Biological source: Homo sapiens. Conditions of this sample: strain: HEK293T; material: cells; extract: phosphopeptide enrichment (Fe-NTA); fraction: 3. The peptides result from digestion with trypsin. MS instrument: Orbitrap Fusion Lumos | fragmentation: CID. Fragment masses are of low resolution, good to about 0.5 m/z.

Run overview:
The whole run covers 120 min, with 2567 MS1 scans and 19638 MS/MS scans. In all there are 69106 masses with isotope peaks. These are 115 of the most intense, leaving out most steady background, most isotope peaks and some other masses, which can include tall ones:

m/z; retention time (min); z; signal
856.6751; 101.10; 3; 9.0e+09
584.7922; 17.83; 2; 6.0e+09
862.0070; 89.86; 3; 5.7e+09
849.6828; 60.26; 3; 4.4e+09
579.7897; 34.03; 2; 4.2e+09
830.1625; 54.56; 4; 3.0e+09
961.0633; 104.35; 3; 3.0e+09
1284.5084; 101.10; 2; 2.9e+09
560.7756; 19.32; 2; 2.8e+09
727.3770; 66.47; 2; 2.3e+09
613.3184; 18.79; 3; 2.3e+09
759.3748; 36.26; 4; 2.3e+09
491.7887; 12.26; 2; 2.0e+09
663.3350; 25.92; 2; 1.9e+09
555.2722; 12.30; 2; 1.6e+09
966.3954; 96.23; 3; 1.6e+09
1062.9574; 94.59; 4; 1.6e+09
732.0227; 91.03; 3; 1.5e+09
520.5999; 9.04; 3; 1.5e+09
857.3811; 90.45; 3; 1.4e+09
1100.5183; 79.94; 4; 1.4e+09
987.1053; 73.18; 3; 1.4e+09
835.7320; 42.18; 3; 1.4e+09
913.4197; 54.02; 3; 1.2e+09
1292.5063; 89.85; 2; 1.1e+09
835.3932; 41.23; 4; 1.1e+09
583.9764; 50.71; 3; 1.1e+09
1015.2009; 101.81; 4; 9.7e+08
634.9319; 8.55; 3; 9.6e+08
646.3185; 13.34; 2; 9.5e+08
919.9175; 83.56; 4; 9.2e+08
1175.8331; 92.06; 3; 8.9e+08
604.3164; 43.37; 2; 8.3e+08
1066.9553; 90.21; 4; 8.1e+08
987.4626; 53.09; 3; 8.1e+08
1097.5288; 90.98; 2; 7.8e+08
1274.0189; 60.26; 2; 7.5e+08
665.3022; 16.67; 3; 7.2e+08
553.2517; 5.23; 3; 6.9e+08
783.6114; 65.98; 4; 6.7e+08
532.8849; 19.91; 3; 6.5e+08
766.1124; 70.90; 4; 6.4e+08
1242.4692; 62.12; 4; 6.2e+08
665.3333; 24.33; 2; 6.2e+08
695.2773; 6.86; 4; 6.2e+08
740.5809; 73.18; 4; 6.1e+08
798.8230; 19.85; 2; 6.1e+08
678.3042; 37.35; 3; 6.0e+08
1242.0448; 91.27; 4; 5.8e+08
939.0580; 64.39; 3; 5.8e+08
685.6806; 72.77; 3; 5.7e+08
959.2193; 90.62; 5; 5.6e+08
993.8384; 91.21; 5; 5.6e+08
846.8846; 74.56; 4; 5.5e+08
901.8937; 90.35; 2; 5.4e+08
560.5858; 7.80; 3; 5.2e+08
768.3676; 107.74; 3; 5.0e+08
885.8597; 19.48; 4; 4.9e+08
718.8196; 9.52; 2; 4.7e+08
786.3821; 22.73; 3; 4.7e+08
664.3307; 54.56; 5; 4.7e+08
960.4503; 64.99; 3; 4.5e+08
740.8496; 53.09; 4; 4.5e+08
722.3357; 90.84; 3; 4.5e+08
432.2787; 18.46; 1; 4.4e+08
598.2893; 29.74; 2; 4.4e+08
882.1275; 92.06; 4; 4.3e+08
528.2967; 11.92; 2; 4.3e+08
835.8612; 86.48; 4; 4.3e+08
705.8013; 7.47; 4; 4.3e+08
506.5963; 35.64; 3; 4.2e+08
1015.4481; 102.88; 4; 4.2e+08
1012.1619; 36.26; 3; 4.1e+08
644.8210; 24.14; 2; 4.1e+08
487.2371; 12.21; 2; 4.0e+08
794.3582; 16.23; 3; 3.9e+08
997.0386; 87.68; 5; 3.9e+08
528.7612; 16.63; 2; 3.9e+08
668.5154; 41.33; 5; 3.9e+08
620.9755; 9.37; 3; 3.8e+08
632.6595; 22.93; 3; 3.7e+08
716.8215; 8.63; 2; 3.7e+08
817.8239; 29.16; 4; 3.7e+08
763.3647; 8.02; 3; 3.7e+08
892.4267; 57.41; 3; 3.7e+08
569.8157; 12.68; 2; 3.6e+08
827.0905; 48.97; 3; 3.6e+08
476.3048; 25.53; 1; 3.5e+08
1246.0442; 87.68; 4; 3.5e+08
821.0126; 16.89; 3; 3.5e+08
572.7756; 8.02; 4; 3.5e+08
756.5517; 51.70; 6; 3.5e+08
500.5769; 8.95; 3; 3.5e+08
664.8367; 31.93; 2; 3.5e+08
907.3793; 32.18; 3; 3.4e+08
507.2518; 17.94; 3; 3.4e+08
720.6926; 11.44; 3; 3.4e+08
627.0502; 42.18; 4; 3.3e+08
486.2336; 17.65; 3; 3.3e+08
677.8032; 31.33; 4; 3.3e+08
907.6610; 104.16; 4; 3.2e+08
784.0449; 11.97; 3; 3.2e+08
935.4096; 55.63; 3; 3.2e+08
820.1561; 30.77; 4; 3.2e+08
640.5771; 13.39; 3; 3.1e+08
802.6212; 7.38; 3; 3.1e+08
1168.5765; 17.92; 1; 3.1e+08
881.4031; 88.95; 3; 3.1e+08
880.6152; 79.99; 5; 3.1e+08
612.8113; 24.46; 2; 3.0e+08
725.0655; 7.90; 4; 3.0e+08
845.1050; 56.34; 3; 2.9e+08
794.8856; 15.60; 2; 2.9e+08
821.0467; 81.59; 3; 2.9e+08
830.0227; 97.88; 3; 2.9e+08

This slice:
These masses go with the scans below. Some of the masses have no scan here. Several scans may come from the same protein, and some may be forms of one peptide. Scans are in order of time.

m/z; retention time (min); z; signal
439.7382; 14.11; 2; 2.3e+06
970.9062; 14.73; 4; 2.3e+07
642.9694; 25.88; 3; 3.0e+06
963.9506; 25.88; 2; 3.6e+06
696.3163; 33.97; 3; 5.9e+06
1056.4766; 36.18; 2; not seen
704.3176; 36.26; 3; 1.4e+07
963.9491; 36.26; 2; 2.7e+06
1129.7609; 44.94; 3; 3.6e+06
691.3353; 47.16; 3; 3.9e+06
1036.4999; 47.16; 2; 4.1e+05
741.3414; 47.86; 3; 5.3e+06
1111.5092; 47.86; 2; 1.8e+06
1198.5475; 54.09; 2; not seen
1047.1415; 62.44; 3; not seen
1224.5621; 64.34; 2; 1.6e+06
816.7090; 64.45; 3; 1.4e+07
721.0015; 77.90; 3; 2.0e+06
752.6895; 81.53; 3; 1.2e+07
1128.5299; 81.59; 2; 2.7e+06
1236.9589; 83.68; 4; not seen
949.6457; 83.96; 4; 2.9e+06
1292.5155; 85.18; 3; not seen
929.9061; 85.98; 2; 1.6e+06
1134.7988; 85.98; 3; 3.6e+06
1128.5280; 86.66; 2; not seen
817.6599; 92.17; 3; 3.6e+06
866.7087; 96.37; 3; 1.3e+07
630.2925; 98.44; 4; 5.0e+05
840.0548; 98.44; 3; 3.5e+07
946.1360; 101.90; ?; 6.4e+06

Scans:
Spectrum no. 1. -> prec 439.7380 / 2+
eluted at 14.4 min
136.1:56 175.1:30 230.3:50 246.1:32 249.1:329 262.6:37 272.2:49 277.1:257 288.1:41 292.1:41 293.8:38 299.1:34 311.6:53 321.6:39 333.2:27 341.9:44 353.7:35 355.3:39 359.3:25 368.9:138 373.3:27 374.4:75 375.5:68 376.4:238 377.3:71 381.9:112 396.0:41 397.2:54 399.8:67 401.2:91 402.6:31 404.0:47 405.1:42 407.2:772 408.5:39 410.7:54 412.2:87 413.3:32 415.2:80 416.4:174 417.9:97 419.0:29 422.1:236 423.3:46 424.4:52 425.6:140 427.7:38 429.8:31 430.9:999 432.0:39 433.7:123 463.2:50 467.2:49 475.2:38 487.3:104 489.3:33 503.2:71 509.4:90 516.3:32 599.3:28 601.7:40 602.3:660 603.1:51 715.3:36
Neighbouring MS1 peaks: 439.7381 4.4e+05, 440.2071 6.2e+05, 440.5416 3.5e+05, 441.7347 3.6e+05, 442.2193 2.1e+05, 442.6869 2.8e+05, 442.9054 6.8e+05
Putative IDs:
- [TMT6plex]-M[Oxidation]AGGAAR, 40%
- [TMT6plex]-M[Oxidation]GAAAGR, 15%
- none of these, 45%
Another sequence also explains some of the peaks.
Assignments under the best match: y1 = 175.1, y2 = 246.1, y4 = 374.4, b3-H2O = 487.3, precursor-H2O^2 = 430.9

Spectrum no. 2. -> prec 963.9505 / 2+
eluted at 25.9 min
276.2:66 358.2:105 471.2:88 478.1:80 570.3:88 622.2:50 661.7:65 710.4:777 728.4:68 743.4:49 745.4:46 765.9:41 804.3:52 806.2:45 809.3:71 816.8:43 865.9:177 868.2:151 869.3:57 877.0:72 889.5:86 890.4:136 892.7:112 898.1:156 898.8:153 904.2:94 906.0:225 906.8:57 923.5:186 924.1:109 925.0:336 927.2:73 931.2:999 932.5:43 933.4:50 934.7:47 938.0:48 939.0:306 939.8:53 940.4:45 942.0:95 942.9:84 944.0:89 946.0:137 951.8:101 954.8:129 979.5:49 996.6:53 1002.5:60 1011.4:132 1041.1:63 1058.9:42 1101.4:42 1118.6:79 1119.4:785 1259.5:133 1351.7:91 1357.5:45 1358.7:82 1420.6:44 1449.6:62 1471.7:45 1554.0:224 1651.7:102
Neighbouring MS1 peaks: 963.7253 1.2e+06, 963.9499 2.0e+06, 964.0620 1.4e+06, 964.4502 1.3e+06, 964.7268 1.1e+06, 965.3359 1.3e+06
Putative IDs:
- [TMT6plex]-QIVGT[Phospho]PVNSEDSDTR, 99%
Assignments: y2 = 276.2, y4 = 478.1, y7 = 809.3, y8 = 923.5, y10 = 1119.4, y12 = 1357.5, b1 = 358.2, b2 = 471.2, b3 = 570.3, b8 = 1118.6, b11 = 1449.6, b13 = 1651.7, y12-H3PO4 = 1259.5, y13-H3PO4 = 1358.7, y14-H3PO4 = 1471.7, b5-H3PO4 = 710.4, b11-H3PO4 = 1351.7, precursor-H2O^2 = 954.8

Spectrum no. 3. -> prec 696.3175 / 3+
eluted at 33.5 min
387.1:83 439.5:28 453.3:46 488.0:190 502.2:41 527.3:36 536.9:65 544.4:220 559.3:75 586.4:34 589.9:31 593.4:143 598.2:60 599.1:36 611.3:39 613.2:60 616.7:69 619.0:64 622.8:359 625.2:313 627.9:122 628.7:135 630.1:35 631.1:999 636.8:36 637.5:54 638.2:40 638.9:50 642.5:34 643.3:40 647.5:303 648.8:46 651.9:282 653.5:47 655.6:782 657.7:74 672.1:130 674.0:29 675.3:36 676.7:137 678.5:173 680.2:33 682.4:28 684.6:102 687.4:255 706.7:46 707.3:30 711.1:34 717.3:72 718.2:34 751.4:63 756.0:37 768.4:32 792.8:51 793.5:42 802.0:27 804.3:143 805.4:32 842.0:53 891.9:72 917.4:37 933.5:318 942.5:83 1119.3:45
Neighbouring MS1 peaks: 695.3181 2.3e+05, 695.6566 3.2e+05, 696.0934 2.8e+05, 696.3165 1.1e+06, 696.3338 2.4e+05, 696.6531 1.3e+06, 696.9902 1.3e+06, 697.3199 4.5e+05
Putative IDs:
- [TMT6plex]-TPVAS[Phospho]THS[Phospho]ISSAATPDR, 55%
- [TMT6plex]-TPVAST[Phospho]HS[Phospho]ISSAATPDR, 30%
- [TMT6plex]-T[Phospho]PVASTHS[Phospho]ISSAATPDR, 10%
The fragments leave the site open.
Assignments under the best match: y3 = 387.1, y5 = 559.3, y7 = 717.3, y8 = 804.3, y9 = 917.4, y11^2 = 611.3, b3 = 527.3, b4 = 598.2, b6-H3PO4 = 768.4, b7-H3PO4^2 = 453.3, b8-H3PO4^2 = 536.9, b9-H3PO4^2 = 593.4, b10-H3PO4^2 = 636.8, b10-H2O^2 = 676.7, b11-H3PO4^2 = 680.2, b13-H3PO4^2 = 751.4, b14-H3PO4^2 = 802.0, y7 isotope = 718.2, y8 isotope = 805.4

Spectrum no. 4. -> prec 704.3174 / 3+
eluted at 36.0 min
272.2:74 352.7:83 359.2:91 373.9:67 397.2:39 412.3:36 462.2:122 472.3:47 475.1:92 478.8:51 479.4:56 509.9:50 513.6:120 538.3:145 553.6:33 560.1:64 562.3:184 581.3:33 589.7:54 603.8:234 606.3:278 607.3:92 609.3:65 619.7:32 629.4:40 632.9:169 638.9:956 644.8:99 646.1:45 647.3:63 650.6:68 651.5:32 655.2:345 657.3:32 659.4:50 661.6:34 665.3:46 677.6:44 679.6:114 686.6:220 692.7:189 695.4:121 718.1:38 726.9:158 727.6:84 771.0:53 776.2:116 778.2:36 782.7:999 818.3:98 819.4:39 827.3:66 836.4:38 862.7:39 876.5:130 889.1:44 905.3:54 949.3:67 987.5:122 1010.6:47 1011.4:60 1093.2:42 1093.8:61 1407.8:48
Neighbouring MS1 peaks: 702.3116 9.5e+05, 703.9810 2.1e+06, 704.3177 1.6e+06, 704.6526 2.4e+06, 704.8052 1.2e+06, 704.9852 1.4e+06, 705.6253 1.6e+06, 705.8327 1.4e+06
Putative IDs:
- [TMT6plex]-NS[Phospho]PNNISGISNPPGT[Phospho]PR, 98%
Assignments: y2 = 272.2, y6^2 = 352.7, y7 = 818.3, y8 = 905.3, b5 = 836.4, b6 = 949.3, b9^2 = 603.8, b10^2 = 647.3, b11 = 1407.8, y4-H3PO4 = 412.3, y6-H3PO4 = 606.3, b11-H3PO4^2 = 655.2, y10^2 or b8-H2O^2 = 538.3, y13^2 or b11-H2O^2 = 695.4, y7 isotope = 819.4

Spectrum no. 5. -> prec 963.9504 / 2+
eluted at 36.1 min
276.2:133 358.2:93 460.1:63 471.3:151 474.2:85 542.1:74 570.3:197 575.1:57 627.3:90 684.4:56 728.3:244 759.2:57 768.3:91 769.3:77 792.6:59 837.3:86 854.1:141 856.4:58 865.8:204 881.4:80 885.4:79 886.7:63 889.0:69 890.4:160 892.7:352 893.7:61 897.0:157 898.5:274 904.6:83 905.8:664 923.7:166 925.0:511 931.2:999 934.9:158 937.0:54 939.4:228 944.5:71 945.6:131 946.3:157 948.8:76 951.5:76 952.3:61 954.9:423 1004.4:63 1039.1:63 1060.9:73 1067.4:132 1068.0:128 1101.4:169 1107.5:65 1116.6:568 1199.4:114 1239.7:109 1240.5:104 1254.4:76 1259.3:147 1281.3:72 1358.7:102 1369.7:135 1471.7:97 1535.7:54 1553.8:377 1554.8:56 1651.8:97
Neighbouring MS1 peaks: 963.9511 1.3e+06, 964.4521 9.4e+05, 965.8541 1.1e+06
Same precursor as scan 2, but 10 min later. A modification may sit on another residue here, which would move the fragments between the two sites. Shared peaks include that scan's b1, b2, b3, b13 and y2.
Putative IDs:
- [TMT6plex]-QIVGTPVNSEDS[Phospho]DTR, 98%
Assignments: y2 = 276.2, y10 = 1199.4, b1 = 358.2, b2 = 471.3, b3 = 570.3, b4 = 627.3, b5 = 728.3, b11 = 1369.7, b13 = 1651.8, y4-H3PO4 = 460.1, y5-H3PO4 = 575.1, y9-H3PO4 = 1004.4, y10-H3PO4 = 1101.4, y13-H3PO4 = 1358.7, y14-H3PO4 = 1471.7, b9-H2O = 1107.5, b13-H3PO4 = 1553.8, precursor-H2O^2 = 954.9, b13-H3PO4 isotope = 1554.8

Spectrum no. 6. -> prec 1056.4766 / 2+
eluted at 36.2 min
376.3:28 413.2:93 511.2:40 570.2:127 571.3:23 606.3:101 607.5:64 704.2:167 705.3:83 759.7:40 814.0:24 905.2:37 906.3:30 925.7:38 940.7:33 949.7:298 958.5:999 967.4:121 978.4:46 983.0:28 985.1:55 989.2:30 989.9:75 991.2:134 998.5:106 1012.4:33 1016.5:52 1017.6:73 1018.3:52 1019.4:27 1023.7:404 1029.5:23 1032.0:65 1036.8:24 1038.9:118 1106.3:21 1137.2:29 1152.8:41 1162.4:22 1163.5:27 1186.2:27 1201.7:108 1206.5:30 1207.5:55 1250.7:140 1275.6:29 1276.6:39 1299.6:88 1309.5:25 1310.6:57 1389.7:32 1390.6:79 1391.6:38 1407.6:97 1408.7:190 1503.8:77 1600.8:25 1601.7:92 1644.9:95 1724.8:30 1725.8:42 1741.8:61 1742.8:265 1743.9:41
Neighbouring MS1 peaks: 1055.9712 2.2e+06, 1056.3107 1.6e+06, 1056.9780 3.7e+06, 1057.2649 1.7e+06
Putative IDs:
- [TMT6plex]-NS[Phospho]PNNISGISN[Deamidated]PPGT[Phospho]PR, 75%
- [TMT6plex]-NS[Phospho]PNNISGISNPPGT[Phospho]PR picked at isotope +1, 15%
- none of these, 10%
Either deamidation, or the instrument picked a heavier isotope.
Assignments under the best match: y11 = 1163.5, y15 = 1601.7, b2 = 511.2, b9 = 1206.5, b11 = 1408.7, y6-H3PO4 = 606.3, y10-H3PO4 = 978.4, y15-H3PO4 = 1503.8, b2-H3PO4 = 413.2, b10-H2O = 1275.6, b11-H3PO4 = 1310.6, b12-H3PO4 = 1407.6, b15-H3PO4 = 1742.8, y6 or b4-H2O = 704.2, b15-H3PO4 isotope = 1743.9

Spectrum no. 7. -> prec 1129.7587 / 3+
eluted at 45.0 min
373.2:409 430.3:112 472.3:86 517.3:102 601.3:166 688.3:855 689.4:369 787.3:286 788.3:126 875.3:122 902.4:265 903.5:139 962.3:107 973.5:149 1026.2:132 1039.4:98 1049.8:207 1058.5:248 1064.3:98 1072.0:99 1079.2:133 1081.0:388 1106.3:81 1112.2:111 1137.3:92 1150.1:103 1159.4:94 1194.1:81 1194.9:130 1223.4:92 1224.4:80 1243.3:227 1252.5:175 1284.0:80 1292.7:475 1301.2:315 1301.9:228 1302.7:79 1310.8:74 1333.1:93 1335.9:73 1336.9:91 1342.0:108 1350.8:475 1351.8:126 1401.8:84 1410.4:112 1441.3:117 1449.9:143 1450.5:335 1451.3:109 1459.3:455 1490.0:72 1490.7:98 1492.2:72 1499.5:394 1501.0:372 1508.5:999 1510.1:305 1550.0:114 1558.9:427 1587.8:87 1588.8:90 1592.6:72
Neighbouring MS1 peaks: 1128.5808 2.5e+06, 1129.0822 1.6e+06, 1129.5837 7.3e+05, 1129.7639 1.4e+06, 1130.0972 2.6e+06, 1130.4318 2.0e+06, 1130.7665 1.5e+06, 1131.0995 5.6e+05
Putative IDs:
- [TMT6plex]-VTSPSSSSSSSSS[Phospho]DS[Phospho]ES[Phospho]DDEADVSEVTPR, 20%
- [TMT6plex]-VTSPSSSSSSSS[Phospho]SDS[Phospho]ES[Phospho]DDEADVSEVTPR, 10%
- [TMT6plex]-VTSPSSSSSSSS[Phospho]S[Phospho]DSES[Phospho]DDEADVSEVTPR, 10%
- [TMT6plex]-VTSPSSSSSS[Phospho]SSSDS[Phospho]ES[Phospho]DDEADVSEVTPR, 5%
- none of these, 55%
The fragments leave the site open.
Assignments under the best match: y3 = 373.2, y4 = 472.3, y5 = 601.3, y6 = 688.3, y7 = 787.3, y8 = 902.4, y9 = 973.5, y13 = 1499.5, y17^2 = 1039.4, b2 = 430.3, b3 = 517.3, b7 = 875.3, b8 = 962.3, b12 = 1310.8, b14 = 1592.6, b21^2 = 1243.3, b22^2 = 1301.2, b23^2 = 1350.8, b26^2 = 1508.5, b27^2 = 1558.9, y24-NH3^2 = 1335.9, b20-H3PO4^2 = 1159.4, b21-H3PO4^2 = 1194.9, b23-H3PO4^2 = 1301.9, b26-H3PO4^2 = 1459.3, y6 isotope = 689.4, y7 isotope = 788.3, y8 isotope = 903.5

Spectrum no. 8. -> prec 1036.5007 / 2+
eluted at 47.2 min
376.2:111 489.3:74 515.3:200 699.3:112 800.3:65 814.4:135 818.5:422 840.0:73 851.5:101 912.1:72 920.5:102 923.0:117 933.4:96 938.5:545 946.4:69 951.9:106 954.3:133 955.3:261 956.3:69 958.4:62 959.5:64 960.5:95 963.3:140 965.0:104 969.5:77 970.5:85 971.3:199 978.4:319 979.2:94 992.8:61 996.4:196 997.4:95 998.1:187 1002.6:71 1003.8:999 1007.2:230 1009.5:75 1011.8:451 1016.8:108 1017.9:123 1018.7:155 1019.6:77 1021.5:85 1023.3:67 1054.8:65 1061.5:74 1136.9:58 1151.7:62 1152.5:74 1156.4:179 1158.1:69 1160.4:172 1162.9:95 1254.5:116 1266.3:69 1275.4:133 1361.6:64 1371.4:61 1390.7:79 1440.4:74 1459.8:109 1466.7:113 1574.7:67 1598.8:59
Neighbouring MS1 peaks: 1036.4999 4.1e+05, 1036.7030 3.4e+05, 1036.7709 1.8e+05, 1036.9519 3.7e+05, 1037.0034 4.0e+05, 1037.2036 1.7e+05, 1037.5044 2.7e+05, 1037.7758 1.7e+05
Putative IDs:
- [TMT6plex]-GIDS[Phospho]DDVQDNSQLK[TMT6plex], 99%
Assignments: y1 = 376.2, y2 = 489.3, y5 = 818.5, y6 = 933.4, y7 = 1061.5, y10 = 1390.7, b3 = 515.3, b9 = 1254.5, y11-H3PO4 = 1459.8, y12-H3PO4 = 1574.7, b5-H3PO4 = 699.3, b6-H3PO4 = 814.4, b9-H3PO4 = 1156.4, b13-H3PO4 = 1598.8

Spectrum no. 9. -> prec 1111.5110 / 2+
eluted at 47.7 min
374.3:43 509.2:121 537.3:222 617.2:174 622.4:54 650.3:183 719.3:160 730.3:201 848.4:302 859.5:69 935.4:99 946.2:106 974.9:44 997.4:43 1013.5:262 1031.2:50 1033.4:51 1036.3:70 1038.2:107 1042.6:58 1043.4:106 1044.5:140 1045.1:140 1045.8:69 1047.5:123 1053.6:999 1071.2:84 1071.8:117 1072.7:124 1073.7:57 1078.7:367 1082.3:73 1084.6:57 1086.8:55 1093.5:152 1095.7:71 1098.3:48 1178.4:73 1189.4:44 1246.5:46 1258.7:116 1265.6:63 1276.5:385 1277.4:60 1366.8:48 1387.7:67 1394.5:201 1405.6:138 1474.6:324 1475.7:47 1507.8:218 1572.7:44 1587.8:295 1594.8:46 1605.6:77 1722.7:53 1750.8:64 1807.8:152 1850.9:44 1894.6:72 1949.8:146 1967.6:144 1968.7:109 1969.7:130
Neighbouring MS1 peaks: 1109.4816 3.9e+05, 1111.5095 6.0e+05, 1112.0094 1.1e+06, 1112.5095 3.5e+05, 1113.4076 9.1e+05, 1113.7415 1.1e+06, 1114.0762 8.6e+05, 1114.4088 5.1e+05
Putative IDs:
- [TMT6plex]-SGYIS[Phospho]ESENSEISQQVR, 90%
- [TMT6plex]-SGYISES[Phospho]ENSEISQQVR, 10%
The fragments leave the site open.
Assignments under the best match: y5 = 617.2, y6 = 730.3, y7 = 859.5, y10 = 1189.4, y11 = 1276.5, y12 = 1405.6, y13 = 1572.7, b2 = 374.3, b3 = 537.3, b4 = 650.3, b6 = 946.2, b7 = 1033.4, b12 = 1605.6, y9-NH3 = 1043.4, y12-H2O = 1387.7, y13-H3PO4 = 1474.6, y14-H3PO4 = 1587.8, y15-H3PO4 = 1750.8, y16-H3PO4 = 1807.8, b5-H3PO4 = 719.3, b6-H3PO4 = 848.4, b7-H3PO4 = 935.4, b9-H3PO4 = 1178.4, b10-H3PO4 = 1265.6, b11-H3PO4 = 1394.5, b12-H3PO4 = 1507.8, b13-H3PO4 = 1594.8, b14-H3PO4 = 1722.7, b15-H3PO4 = 1850.9, b16-H3PO4 = 1949.8, a3 = 509.2, a4 = 622.4, y11 isotope = 1277.4, y13-H3PO4 isotope = 1475.7

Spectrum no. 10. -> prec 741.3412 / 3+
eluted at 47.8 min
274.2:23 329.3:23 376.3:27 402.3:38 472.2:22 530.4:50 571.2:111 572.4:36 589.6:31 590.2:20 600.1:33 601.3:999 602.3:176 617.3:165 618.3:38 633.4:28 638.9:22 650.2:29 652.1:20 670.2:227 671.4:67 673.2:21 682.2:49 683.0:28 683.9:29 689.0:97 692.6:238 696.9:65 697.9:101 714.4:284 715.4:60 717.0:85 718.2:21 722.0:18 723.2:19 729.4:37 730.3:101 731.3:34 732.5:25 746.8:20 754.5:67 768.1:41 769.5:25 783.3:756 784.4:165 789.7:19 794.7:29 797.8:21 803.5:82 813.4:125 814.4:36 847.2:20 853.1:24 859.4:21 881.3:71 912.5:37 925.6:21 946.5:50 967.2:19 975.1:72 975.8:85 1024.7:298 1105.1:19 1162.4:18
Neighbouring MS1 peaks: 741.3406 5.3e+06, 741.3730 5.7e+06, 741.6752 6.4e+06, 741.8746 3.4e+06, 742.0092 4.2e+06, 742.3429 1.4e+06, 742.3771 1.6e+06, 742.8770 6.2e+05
Putative IDs:
- [TMT6plex]-SGYIS[Phospho]ESENSEISQQVR, 50%
- [TMT6plex]-SGYISES[Phospho]ENSEISQQVR, 40%
The fragments leave the site open.
Assignments under the best match: y2 = 274.2, y3 = 402.3, y4 = 530.4, y5 = 617.3, y6 = 730.3, y7 = 859.4, b4 = 650.2, b8 = 1162.4, b10^2 = 682.2, b12^2 = 803.5, b15^2 = 975.1, b16^2 = 1024.7, b11-H3PO4^2 = 697.9, b12-H3PO4^2 = 754.5, b16-H3PO4^2 = 975.8, y5 isotope = 618.3, y6 isotope = 731.3

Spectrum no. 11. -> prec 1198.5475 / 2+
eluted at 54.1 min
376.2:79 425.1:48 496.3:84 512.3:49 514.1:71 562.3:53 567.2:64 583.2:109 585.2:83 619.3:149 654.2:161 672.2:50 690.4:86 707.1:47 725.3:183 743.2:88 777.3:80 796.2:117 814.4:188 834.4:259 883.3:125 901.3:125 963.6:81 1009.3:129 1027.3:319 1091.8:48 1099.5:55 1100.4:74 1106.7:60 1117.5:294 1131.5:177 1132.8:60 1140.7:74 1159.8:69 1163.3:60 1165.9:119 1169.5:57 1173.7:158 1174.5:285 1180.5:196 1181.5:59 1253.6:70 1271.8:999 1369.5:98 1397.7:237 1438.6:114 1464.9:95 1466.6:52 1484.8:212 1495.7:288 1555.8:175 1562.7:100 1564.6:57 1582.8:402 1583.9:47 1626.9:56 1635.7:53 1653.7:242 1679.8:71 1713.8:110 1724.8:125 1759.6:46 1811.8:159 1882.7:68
Putative IDs: not identified

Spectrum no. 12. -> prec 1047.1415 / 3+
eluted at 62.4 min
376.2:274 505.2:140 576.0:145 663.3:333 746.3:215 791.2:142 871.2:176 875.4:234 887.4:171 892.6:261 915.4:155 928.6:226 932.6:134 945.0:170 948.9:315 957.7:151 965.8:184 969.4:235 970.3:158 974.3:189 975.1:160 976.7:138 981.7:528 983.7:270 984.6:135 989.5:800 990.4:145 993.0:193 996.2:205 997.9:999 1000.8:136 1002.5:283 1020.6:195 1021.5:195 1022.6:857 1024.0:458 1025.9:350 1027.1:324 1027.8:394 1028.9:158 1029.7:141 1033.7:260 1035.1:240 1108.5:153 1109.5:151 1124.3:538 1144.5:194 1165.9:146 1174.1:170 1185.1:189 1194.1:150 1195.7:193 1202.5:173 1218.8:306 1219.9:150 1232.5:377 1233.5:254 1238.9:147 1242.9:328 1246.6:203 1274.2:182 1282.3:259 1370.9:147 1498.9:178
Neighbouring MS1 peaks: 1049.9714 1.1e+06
Putative IDs: unknown

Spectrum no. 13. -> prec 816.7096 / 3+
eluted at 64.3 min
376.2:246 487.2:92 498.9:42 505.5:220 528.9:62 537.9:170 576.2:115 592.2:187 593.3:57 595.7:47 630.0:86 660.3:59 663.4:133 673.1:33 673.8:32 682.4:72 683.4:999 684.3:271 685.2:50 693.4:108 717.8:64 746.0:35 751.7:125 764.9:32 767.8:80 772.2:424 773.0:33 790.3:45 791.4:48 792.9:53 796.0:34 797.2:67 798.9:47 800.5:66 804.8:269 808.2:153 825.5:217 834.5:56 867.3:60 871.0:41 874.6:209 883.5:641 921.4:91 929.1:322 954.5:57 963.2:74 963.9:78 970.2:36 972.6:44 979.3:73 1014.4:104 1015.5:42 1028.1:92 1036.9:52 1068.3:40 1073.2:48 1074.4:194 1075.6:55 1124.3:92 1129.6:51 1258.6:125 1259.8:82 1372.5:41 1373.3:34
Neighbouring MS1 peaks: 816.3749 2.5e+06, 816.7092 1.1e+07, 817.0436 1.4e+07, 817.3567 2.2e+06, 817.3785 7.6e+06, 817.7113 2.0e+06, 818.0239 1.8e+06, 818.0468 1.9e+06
Putative IDs:
- [TMT6plex]-AADPVPSFDESS[Phospho]QDTSEK[TMT6plex], 70%
- [TMT6plex]-AADPVPSFDES[Phospho]SQDTSEK[TMT6plex], 25%
The fragments leave the site open.
Assignments under the best match: y1 = 376.2, y2 = 505.5, y3 = 592.2, y4 = 693.4, y8^2 = 595.7, y9^2 = 660.3, y10^2 = 717.8, y13^2 = 883.5, y17^2 = 1074.4, b3 = 487.2, b5 = 683.4, b7 = 867.3, b8 = 1014.4, b9 = 1129.6, b10 = 1258.6, b10^2 = 630.0, b15^2 = 929.1, b17^2 = 1036.9, y5-H2O = 790.3, y13-H3PO4^2 = 834.5, b13-H3PO4^2 = 772.2, b17-H2O^2 = 1028.1, y3 isotope = 593.3, b5 isotope = 684.3, b8 isotope = 1015.5, b10 isotope = 1259.8

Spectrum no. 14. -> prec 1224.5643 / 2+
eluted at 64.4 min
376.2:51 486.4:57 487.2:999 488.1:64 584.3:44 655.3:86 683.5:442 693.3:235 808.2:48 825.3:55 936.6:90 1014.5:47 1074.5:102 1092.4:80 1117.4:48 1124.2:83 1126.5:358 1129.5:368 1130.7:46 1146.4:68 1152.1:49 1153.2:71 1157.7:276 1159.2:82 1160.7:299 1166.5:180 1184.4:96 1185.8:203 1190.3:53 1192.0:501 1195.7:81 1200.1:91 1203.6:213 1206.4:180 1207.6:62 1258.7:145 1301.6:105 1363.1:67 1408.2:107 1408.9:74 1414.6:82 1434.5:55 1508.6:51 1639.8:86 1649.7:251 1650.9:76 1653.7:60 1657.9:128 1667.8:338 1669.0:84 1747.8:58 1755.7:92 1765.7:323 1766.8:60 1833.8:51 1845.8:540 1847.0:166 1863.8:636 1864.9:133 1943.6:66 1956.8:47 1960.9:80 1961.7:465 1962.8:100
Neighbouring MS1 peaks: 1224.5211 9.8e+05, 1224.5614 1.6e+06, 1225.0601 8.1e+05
Putative IDs:
- [TMT6plex]-AADPVPSFDES[Phospho]SQDTSEK[TMT6plex], 50%
- [TMT6plex]-AADPVPSFDESS[Phospho]QDTSEK[TMT6plex], 45%
The fragments leave the site open.
Assignments under the best match: y1 = 376.2, y4 = 693.3, y5 = 808.2, y6 = 936.6, y8 = 1190.3, y10 = 1434.5, y13 = 1765.7, y15 = 1961.7, y17^2 = 1074.5, b3 = 487.2, b4 = 584.3, b5 = 683.5, b8 = 1014.5, b9 = 1129.5, b10 = 1258.7, b14 = 1755.7, y8-H3PO4 = 1092.4, y9-H2O = 1301.6, y13-H3PO4 = 1667.8, y13-H2O = 1747.8, y15-H3PO4 = 1863.8, b12-H3PO4 = 1414.6, b14-H3PO4 = 1657.9, b16-H3PO4 = 1845.8, a5 = 655.3, b3 isotope = 488.1, b9 isotope = 1130.7, y13-H3PO4 isotope = 1669.0, y15 isotope = 1962.8

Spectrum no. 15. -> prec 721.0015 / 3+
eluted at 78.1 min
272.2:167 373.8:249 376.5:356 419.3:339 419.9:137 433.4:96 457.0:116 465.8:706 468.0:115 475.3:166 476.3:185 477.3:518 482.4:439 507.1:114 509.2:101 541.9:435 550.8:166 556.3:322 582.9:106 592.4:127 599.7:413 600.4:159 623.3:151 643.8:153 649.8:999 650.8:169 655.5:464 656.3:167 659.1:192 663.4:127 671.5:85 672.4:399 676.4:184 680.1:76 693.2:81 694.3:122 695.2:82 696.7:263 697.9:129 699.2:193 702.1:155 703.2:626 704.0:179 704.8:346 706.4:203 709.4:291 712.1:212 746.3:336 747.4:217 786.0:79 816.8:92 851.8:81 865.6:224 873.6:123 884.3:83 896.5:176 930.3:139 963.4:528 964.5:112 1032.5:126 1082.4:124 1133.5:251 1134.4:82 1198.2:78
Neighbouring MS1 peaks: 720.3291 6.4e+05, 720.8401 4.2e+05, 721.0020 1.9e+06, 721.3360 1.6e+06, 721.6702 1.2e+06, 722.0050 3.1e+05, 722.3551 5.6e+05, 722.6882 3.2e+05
Putative IDs:
- [TMT6plex]-IVSGS[Phospho]PIST[Phospho]PSPS[Phospho]PLPR, 65%
- [TMT6plex]-IVS[Phospho]GSPIST[Phospho]PSPS[Phospho]PLPR, 15%
- none of these, 20%
The fragments leave the site open.
Assignments under the best match: y2 = 272.2, y4 = 482.4, y6 = 746.3, y6^2 = 373.8, y8 = 930.3, y8^2 = 465.8, y9^2 = 556.3, y10 = 1198.2, y10^2 = 599.7, y12^2 = 704.8, y14^2 = 816.8, b7 = 963.4, y10-H3PO4^2 = 550.8, b7-H3PO4 = 865.6, b8-H2O = 1032.5, b8-H3PO4^2 = 477.3, b9-H3PO4 = 1133.5, b15-H3PO4^2 = 896.5, b7 isotope = 964.5, b9-H3PO4 isotope = 1134.4

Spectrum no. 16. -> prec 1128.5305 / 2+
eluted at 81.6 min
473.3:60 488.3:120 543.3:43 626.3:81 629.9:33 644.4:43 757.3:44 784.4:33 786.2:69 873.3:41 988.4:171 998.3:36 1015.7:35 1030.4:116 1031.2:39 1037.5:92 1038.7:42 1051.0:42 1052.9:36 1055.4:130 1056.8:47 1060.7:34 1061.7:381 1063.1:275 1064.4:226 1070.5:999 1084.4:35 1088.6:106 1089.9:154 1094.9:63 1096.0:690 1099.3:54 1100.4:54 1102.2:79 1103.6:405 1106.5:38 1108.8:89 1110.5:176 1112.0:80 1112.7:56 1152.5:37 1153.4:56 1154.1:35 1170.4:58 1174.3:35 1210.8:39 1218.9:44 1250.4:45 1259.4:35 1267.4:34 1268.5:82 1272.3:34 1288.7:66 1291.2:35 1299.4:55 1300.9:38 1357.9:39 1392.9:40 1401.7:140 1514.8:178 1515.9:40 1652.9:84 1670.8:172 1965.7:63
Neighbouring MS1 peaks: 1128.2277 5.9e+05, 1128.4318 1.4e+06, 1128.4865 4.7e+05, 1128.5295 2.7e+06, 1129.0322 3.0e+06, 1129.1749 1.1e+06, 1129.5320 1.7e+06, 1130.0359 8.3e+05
Putative IDs:
- [TMT6plex]-LLSSNEDDANILSS[Phospho]PTDR, 90%
- [TMT6plex]-LLSSNEDDANILS[Phospho]SPTDR, 10%
The fragments leave the site open.
Assignments under the best match: y4 = 488.3, y11 = 1268.5, b3 = 543.3, b7 = 988.4, b8 = 1103.6, b10 = 1288.7, b11 = 1401.7, b12 = 1514.8, y6-H3PO4 = 644.4, y9-H2O = 1064.4, b14-H3PO4 = 1670.8, b12 isotope = 1515.9

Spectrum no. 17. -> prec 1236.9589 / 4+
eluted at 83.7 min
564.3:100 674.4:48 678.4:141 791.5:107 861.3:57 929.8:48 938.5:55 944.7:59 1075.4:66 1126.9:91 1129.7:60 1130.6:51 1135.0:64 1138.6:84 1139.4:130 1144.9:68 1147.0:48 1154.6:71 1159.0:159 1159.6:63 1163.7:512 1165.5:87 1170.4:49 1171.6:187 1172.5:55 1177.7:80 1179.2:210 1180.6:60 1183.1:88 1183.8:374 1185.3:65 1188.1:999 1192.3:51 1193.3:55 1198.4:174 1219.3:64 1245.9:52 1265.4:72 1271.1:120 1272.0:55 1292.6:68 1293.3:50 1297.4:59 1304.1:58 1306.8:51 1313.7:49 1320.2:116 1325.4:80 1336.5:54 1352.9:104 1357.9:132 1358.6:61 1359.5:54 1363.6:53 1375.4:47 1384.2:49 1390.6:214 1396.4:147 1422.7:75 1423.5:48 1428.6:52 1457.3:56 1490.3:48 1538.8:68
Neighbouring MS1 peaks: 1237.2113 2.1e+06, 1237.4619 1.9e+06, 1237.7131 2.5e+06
Putative IDs: no reliable match

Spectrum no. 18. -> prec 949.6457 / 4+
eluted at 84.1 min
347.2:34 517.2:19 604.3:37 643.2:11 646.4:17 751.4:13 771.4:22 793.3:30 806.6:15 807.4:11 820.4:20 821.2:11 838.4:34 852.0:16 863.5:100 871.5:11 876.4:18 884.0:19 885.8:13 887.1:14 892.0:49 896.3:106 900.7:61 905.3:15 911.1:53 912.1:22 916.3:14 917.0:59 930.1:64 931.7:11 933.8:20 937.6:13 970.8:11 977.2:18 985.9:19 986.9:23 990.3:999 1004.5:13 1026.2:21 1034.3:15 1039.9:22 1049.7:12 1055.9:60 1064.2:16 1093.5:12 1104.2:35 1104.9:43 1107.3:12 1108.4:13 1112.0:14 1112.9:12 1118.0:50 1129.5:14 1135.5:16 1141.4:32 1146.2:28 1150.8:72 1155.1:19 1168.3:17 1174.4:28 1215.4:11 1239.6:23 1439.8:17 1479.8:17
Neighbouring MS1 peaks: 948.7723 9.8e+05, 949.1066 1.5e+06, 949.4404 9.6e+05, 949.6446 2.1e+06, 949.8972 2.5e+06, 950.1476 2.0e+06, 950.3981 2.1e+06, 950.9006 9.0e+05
Putative IDs:
- [TMT6plex]-SLTDPS[Phospho]QESHTEAISDAETSS[Phospho]SDIS[Phospho]FSGIATR, 15%
- [TMT6plex]-SLTDPS[Phospho]QESHTEAISDAETS[Phospho]SSDIS[Phospho]FSGIATR, 15%
- [TMT6plex]-SLTDPS[Phospho]QESHTEAISDAETSSS[Phospho]DIS[Phospho]FSGIATR, 10%
- [TMT6plex]-SLTDPS[Phospho]QES[Phospho]HTEAISDAETSSSDIS[Phospho]FSGIATR, 10%
- none of these, 50%
The fragments leave the site open.
Assignments under the best match: y3 = 347.2, y6 = 604.3, b17^2 = 1039.9, y18-H2O^2 = 986.9, b18-H3PO4^2 = 1055.9

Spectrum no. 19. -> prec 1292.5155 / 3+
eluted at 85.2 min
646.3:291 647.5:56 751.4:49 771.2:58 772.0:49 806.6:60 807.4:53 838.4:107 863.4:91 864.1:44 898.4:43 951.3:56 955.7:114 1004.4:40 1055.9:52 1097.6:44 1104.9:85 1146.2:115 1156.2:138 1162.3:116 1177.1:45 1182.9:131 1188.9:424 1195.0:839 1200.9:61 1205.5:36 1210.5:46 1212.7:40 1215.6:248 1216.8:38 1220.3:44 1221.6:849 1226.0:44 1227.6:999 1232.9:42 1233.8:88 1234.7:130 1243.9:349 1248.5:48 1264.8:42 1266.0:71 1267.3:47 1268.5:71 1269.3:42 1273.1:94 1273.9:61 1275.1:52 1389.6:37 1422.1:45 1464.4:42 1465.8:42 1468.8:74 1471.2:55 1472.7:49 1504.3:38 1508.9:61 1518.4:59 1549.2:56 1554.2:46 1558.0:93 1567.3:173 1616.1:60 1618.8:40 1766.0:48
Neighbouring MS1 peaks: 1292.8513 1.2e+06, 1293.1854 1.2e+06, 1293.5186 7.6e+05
Putative IDs:
- [TMT6plex]-SLTDPSQESHTEAIS[Phospho]DAET[Phospho]SS[Phospho]S[Phospho]DISFSGIATR, 25%
- [TMT6plex]-SLTDPSQESHTEAIS[Phospho]DAET[Phospho]S[Phospho]SS[Phospho]DISFSGIATR, 15%
- [TMT6plex]-SLTDPSQESHTEAIS[Phospho]DAETS[Phospho]S[Phospho]S[Phospho]DISFSGIATR, 10%
- [TMT6plex]-SLTDPSQESHTEAIS[Phospho]DAET[Phospho]S[Phospho]S[Phospho]SDISFSGIATR, 5%
- none of these, 45%
The fragments leave the site open.
Assignments under the best match: y7 = 751.4, y8 = 838.4, y27^2 = 1567.3, b4 = 646.3, b14^2 = 863.4, b16^2 = 1004.4, b18^2 = 1104.9, b19^2 = 1195.0, y11-H2O = 1215.6, y13-H3PO4 = 1389.6, y27-H2O^2 = 1558.0, b16-H3PO4^2 = 955.7, b19-H3PO4^2 = 1146.2, b21-H3PO4^2 = 1273.1, y11 or y22-H3PO4^2 = 1233.8, b4 isotope = 647.5

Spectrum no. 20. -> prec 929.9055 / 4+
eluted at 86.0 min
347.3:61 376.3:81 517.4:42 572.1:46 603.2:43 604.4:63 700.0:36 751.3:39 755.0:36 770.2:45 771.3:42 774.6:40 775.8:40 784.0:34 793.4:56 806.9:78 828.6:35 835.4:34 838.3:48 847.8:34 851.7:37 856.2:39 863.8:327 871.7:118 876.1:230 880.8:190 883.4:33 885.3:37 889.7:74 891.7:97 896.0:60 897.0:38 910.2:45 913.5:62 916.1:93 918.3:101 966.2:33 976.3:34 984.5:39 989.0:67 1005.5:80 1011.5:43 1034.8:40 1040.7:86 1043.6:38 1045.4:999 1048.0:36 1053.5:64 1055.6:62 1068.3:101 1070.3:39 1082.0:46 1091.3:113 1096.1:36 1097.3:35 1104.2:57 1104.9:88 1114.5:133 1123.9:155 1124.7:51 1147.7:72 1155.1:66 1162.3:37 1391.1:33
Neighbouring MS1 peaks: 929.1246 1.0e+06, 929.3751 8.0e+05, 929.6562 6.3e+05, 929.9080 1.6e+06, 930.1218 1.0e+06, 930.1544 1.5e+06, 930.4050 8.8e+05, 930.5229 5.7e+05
Putative IDs:
- [TMT6plex]-SLTDPSQESHTEAIS[Phospho]DAETSSS[Phospho]DISFSGIATR picked at isotope +1, 15%
- [TMT6plex]-SLTDPSQESHTEAIS[Phospho]DAETSS[Phospho]SDISFSGIATR picked at isotope +1, 10%
- [TMT6plex]-SLTDPSQESHTEAIS[Phospho]DAETS[Phospho]SSDISFSGIATR picked at isotope +1, 10%
- [TMT6plex]-SLTDPSQESHTEAIS[Phospho]DAETSSSDIS[Phospho]FSGIATR picked at isotope +1, 10%
- none of these, 55%
The fragments leave the site open.
Assignments under the best match: y3 = 347.3, y5 = 517.4, y6 = 604.4, y7 = 751.3, y7^2 = 376.3, b18^2 = 1104.9, b19^2 = 1155.1, b18-H3PO4^2 = 1055.6, b14^2 or y17-H3PO4^2 = 863.8

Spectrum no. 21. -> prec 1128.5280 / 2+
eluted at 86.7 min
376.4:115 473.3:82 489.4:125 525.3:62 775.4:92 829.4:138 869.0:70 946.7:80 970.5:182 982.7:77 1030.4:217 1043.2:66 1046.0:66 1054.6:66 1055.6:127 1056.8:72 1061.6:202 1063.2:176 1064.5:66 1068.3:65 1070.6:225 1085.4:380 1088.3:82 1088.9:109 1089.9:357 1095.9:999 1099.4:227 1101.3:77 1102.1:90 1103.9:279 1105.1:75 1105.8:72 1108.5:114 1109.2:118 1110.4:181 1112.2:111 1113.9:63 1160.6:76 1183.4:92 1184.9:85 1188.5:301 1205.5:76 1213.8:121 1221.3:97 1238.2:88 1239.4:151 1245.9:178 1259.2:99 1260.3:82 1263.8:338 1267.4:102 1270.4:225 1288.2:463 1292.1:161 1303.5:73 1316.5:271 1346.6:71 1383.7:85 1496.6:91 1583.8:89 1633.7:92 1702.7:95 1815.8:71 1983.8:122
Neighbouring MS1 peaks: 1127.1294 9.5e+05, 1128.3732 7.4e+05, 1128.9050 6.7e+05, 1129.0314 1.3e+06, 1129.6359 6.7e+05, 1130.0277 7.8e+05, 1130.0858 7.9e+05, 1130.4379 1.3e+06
Putative IDs:
- [TMT6plex]-LLS[Phospho]SNEDDANILSSPTDR, 90%
- [TMT6plex]-LLSS[Phospho]NEDDANILSSPTDR, 5%
The fragments leave the site open.
Assignments under the best match: y7 = 775.4, y11 = 1188.5, y12 = 1303.5, y15 = 1633.7, b7 = 1068.3, b8 = 1183.4, y10-H2O = 1055.6, y16-H3PO4 = 1702.7, y17-H3PO4 = 1815.8, b3-H3PO4 = 525.3, b7-H3PO4 = 970.5, b8-H3PO4 = 1085.4, b11-H3PO4 = 1383.7, b12-H3PO4 = 1496.6, b13-H3PO4 = 1583.8, b17-H3PO4 = 1983.8

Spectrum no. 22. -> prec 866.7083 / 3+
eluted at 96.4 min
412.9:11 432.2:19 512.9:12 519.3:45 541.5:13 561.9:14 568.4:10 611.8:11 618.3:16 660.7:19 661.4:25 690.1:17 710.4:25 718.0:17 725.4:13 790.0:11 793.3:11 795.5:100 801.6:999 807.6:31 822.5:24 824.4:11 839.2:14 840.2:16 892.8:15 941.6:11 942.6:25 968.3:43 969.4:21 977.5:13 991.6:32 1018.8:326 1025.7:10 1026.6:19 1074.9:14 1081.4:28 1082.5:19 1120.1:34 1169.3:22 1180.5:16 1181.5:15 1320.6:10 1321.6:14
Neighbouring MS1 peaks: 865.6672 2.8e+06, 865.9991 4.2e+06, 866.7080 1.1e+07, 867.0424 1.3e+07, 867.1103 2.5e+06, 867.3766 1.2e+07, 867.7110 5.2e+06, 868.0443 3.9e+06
Putative IDs:
- [TMT6plex]-ESYTEEIVS[Phospho]EAES[Phospho]HVSGISR, 90%
Assignments: y5 = 519.3, b6 = 968.3, b7 = 1081.4, b18^2 = 1169.3, b15-H3PO4^2 = 991.6, b18-H3PO4^2 = 1120.1, b6 isotope = 969.4, b7 isotope = 1082.5

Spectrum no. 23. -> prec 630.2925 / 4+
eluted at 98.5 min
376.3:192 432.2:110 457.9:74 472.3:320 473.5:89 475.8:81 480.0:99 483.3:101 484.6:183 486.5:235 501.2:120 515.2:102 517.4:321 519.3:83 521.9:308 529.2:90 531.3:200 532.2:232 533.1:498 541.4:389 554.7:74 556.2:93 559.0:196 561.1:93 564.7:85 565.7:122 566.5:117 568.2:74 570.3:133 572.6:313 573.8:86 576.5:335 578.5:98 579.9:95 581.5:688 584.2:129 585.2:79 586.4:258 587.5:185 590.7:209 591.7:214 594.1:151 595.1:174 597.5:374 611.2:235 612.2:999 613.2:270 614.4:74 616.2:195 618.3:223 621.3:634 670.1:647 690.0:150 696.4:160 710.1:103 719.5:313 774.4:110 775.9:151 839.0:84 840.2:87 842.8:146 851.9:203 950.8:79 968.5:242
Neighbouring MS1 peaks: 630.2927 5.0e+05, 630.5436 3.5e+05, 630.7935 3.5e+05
Putative IDs:
- [TMT6plex]-ESYTEEIVS[Phospho]EAESHVSGISR, 95%
Assignments: y4 = 432.2, y5 = 519.3, y6 = 618.3, y10^2 = 521.9, y11^2 = 586.4, y12^2 = 670.1, y13^2 = 719.5, y14^2 = 775.9, b6 = 968.5, b11^2 = 774.4, b12^2 = 839.0, b14^2 = 950.8, y5-H2O = 501.2, y15-H2O^3 = 554.7, b10-H3PO4^2 = 690.0

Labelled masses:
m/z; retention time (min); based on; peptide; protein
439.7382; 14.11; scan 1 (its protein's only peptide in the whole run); [TMT6plex]-M[Oxidation]AGGAAR (only a guess); KCNJ3, if the peptide is right (rests on one peptide)
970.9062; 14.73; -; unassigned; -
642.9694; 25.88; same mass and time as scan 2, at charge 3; [TMT6plex]-QIVGT[Phospho]PVNSEDSDTR; DNTTIP2
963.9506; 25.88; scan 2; [TMT6plex]-QIVGT[Phospho]PVNSEDSDTR; DNTTIP2
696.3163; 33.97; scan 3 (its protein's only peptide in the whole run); [TMT6plex]-TPVAS[Phospho]THS[Phospho]ISSAATPDR (site uncertain); MARK3 (rests on one peptide)
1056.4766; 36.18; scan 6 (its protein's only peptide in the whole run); [TMT6plex]-NS[Phospho]PNNISGISN[Deamidated]PPGT[Phospho]PR (uncertain); SSBP3 (rests on one peptide)
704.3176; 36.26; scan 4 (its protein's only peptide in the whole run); [TMT6plex]-NS[Phospho]PNNISGISNPPGT[Phospho]PR; SSBP3 (rests on one peptide)
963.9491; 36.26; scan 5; [TMT6plex]-QIVGTPVNSEDS[Phospho]DTR; DNTTIP2
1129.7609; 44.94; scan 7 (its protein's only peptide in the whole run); [TMT6plex]-VTSPSSSSSSSSS[Phospho]DS[Phospho]ES[Phospho]DDEADVSEVTPR (only a guess); NDUFV3, if the peptide is right (rests on one peptide)
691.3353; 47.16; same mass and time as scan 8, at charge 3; [TMT6plex]-GIDS[Phospho]DDVQDNSQLK[TMT6plex]; ATAD5
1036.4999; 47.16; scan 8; [TMT6plex]-GIDS[Phospho]DDVQDNSQLK[TMT6plex]; ATAD5
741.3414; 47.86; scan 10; [TMT6plex]-SGYIS[Phospho]ESENSEISQQVR (site uncertain); ATAD5
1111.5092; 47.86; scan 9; [TMT6plex]-SGYIS[Phospho]ESENSEISQQVR (site uncertain); ATAD5
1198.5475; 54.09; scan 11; unassigned; -
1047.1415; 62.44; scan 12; unassigned; -
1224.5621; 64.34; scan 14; [TMT6plex]-AADPVPSFDES[Phospho]SQDTSEK[TMT6plex] (site uncertain); ATAD5
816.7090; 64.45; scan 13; [TMT6plex]-AADPVPSFDESS[Phospho]QDTSEK[TMT6plex] (site uncertain); ATAD5
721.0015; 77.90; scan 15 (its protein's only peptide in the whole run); [TMT6plex]-IVSGS[Phospho]PIST[Phospho]PSPS[Phospho]PLPR (uncertain); YEATS2, if the peptide is right (rests on one peptide)
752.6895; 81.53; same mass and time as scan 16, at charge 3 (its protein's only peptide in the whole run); [TMT6plex]-LLSSNEDDANILSS[Phospho]PTDR (site uncertain); MED24 (rests on one peptide)
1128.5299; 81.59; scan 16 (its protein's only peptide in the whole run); [TMT6plex]-LLSSNEDDANILSS[Phospho]PTDR (site uncertain); MED24 (rests on one peptide)
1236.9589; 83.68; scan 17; unassigned; -
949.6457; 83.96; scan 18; [TMT6plex]-SLTDPS[Phospho]QESHTEAISDAETSS[Phospho]SDIS[Phospho]FSGIATR (only a guess); DNTTIP2, if the peptide is right
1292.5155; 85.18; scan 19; [TMT6plex]-SLTDPSQESHTEAIS[Phospho]DAET[Phospho]SS[Phospho]S[Phospho]DISFSGIATR (only a guess); DNTTIP2, if the peptide is right
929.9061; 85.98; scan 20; [TMT6plex]-SLTDPSQESHTEAIS[Phospho]DAETSSS[Phospho]DISFSGIATR picked at isotope +1 (only a guess); DNTTIP2, if the peptide is right
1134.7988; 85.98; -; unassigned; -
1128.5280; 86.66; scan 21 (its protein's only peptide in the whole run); [TMT6plex]-LLS[Phospho]SNEDDANILSSPTDR (site uncertain); MED24 (rests on one peptide)
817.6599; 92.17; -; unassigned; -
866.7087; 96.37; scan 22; [TMT6plex]-ESYTEEIVS[Phospho]EAES[Phospho]HVSGISR; DNTTIP2
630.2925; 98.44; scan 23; [TMT6plex]-ESYTEEIVS[Phospho]EAESHVSGISR; DNTTIP2
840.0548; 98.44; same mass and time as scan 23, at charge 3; [TMT6plex]-ESYTEEIVS[Phospho]EAESHVSGISR; DNTTIP2
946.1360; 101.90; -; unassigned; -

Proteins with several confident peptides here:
- Scans 2, 5, 22 and 23: 2 peptides of Deoxynucleotidyltransferase terminal-interacting protein 2 (DNTTIP2, Q5QJE6). These scans cover residues 133-152 and 228-242 of its 756 residues. Scans 18, 19 and 20 may belong here too.
- Scans 8, 9, 10, 13 and 14: 3 peptides of ATPase family AAA domain-containing protein 5 (ATAD5, Q96QE3). These scans cover residues 302-318, 611-624 and 806-823 of its 1844 residues.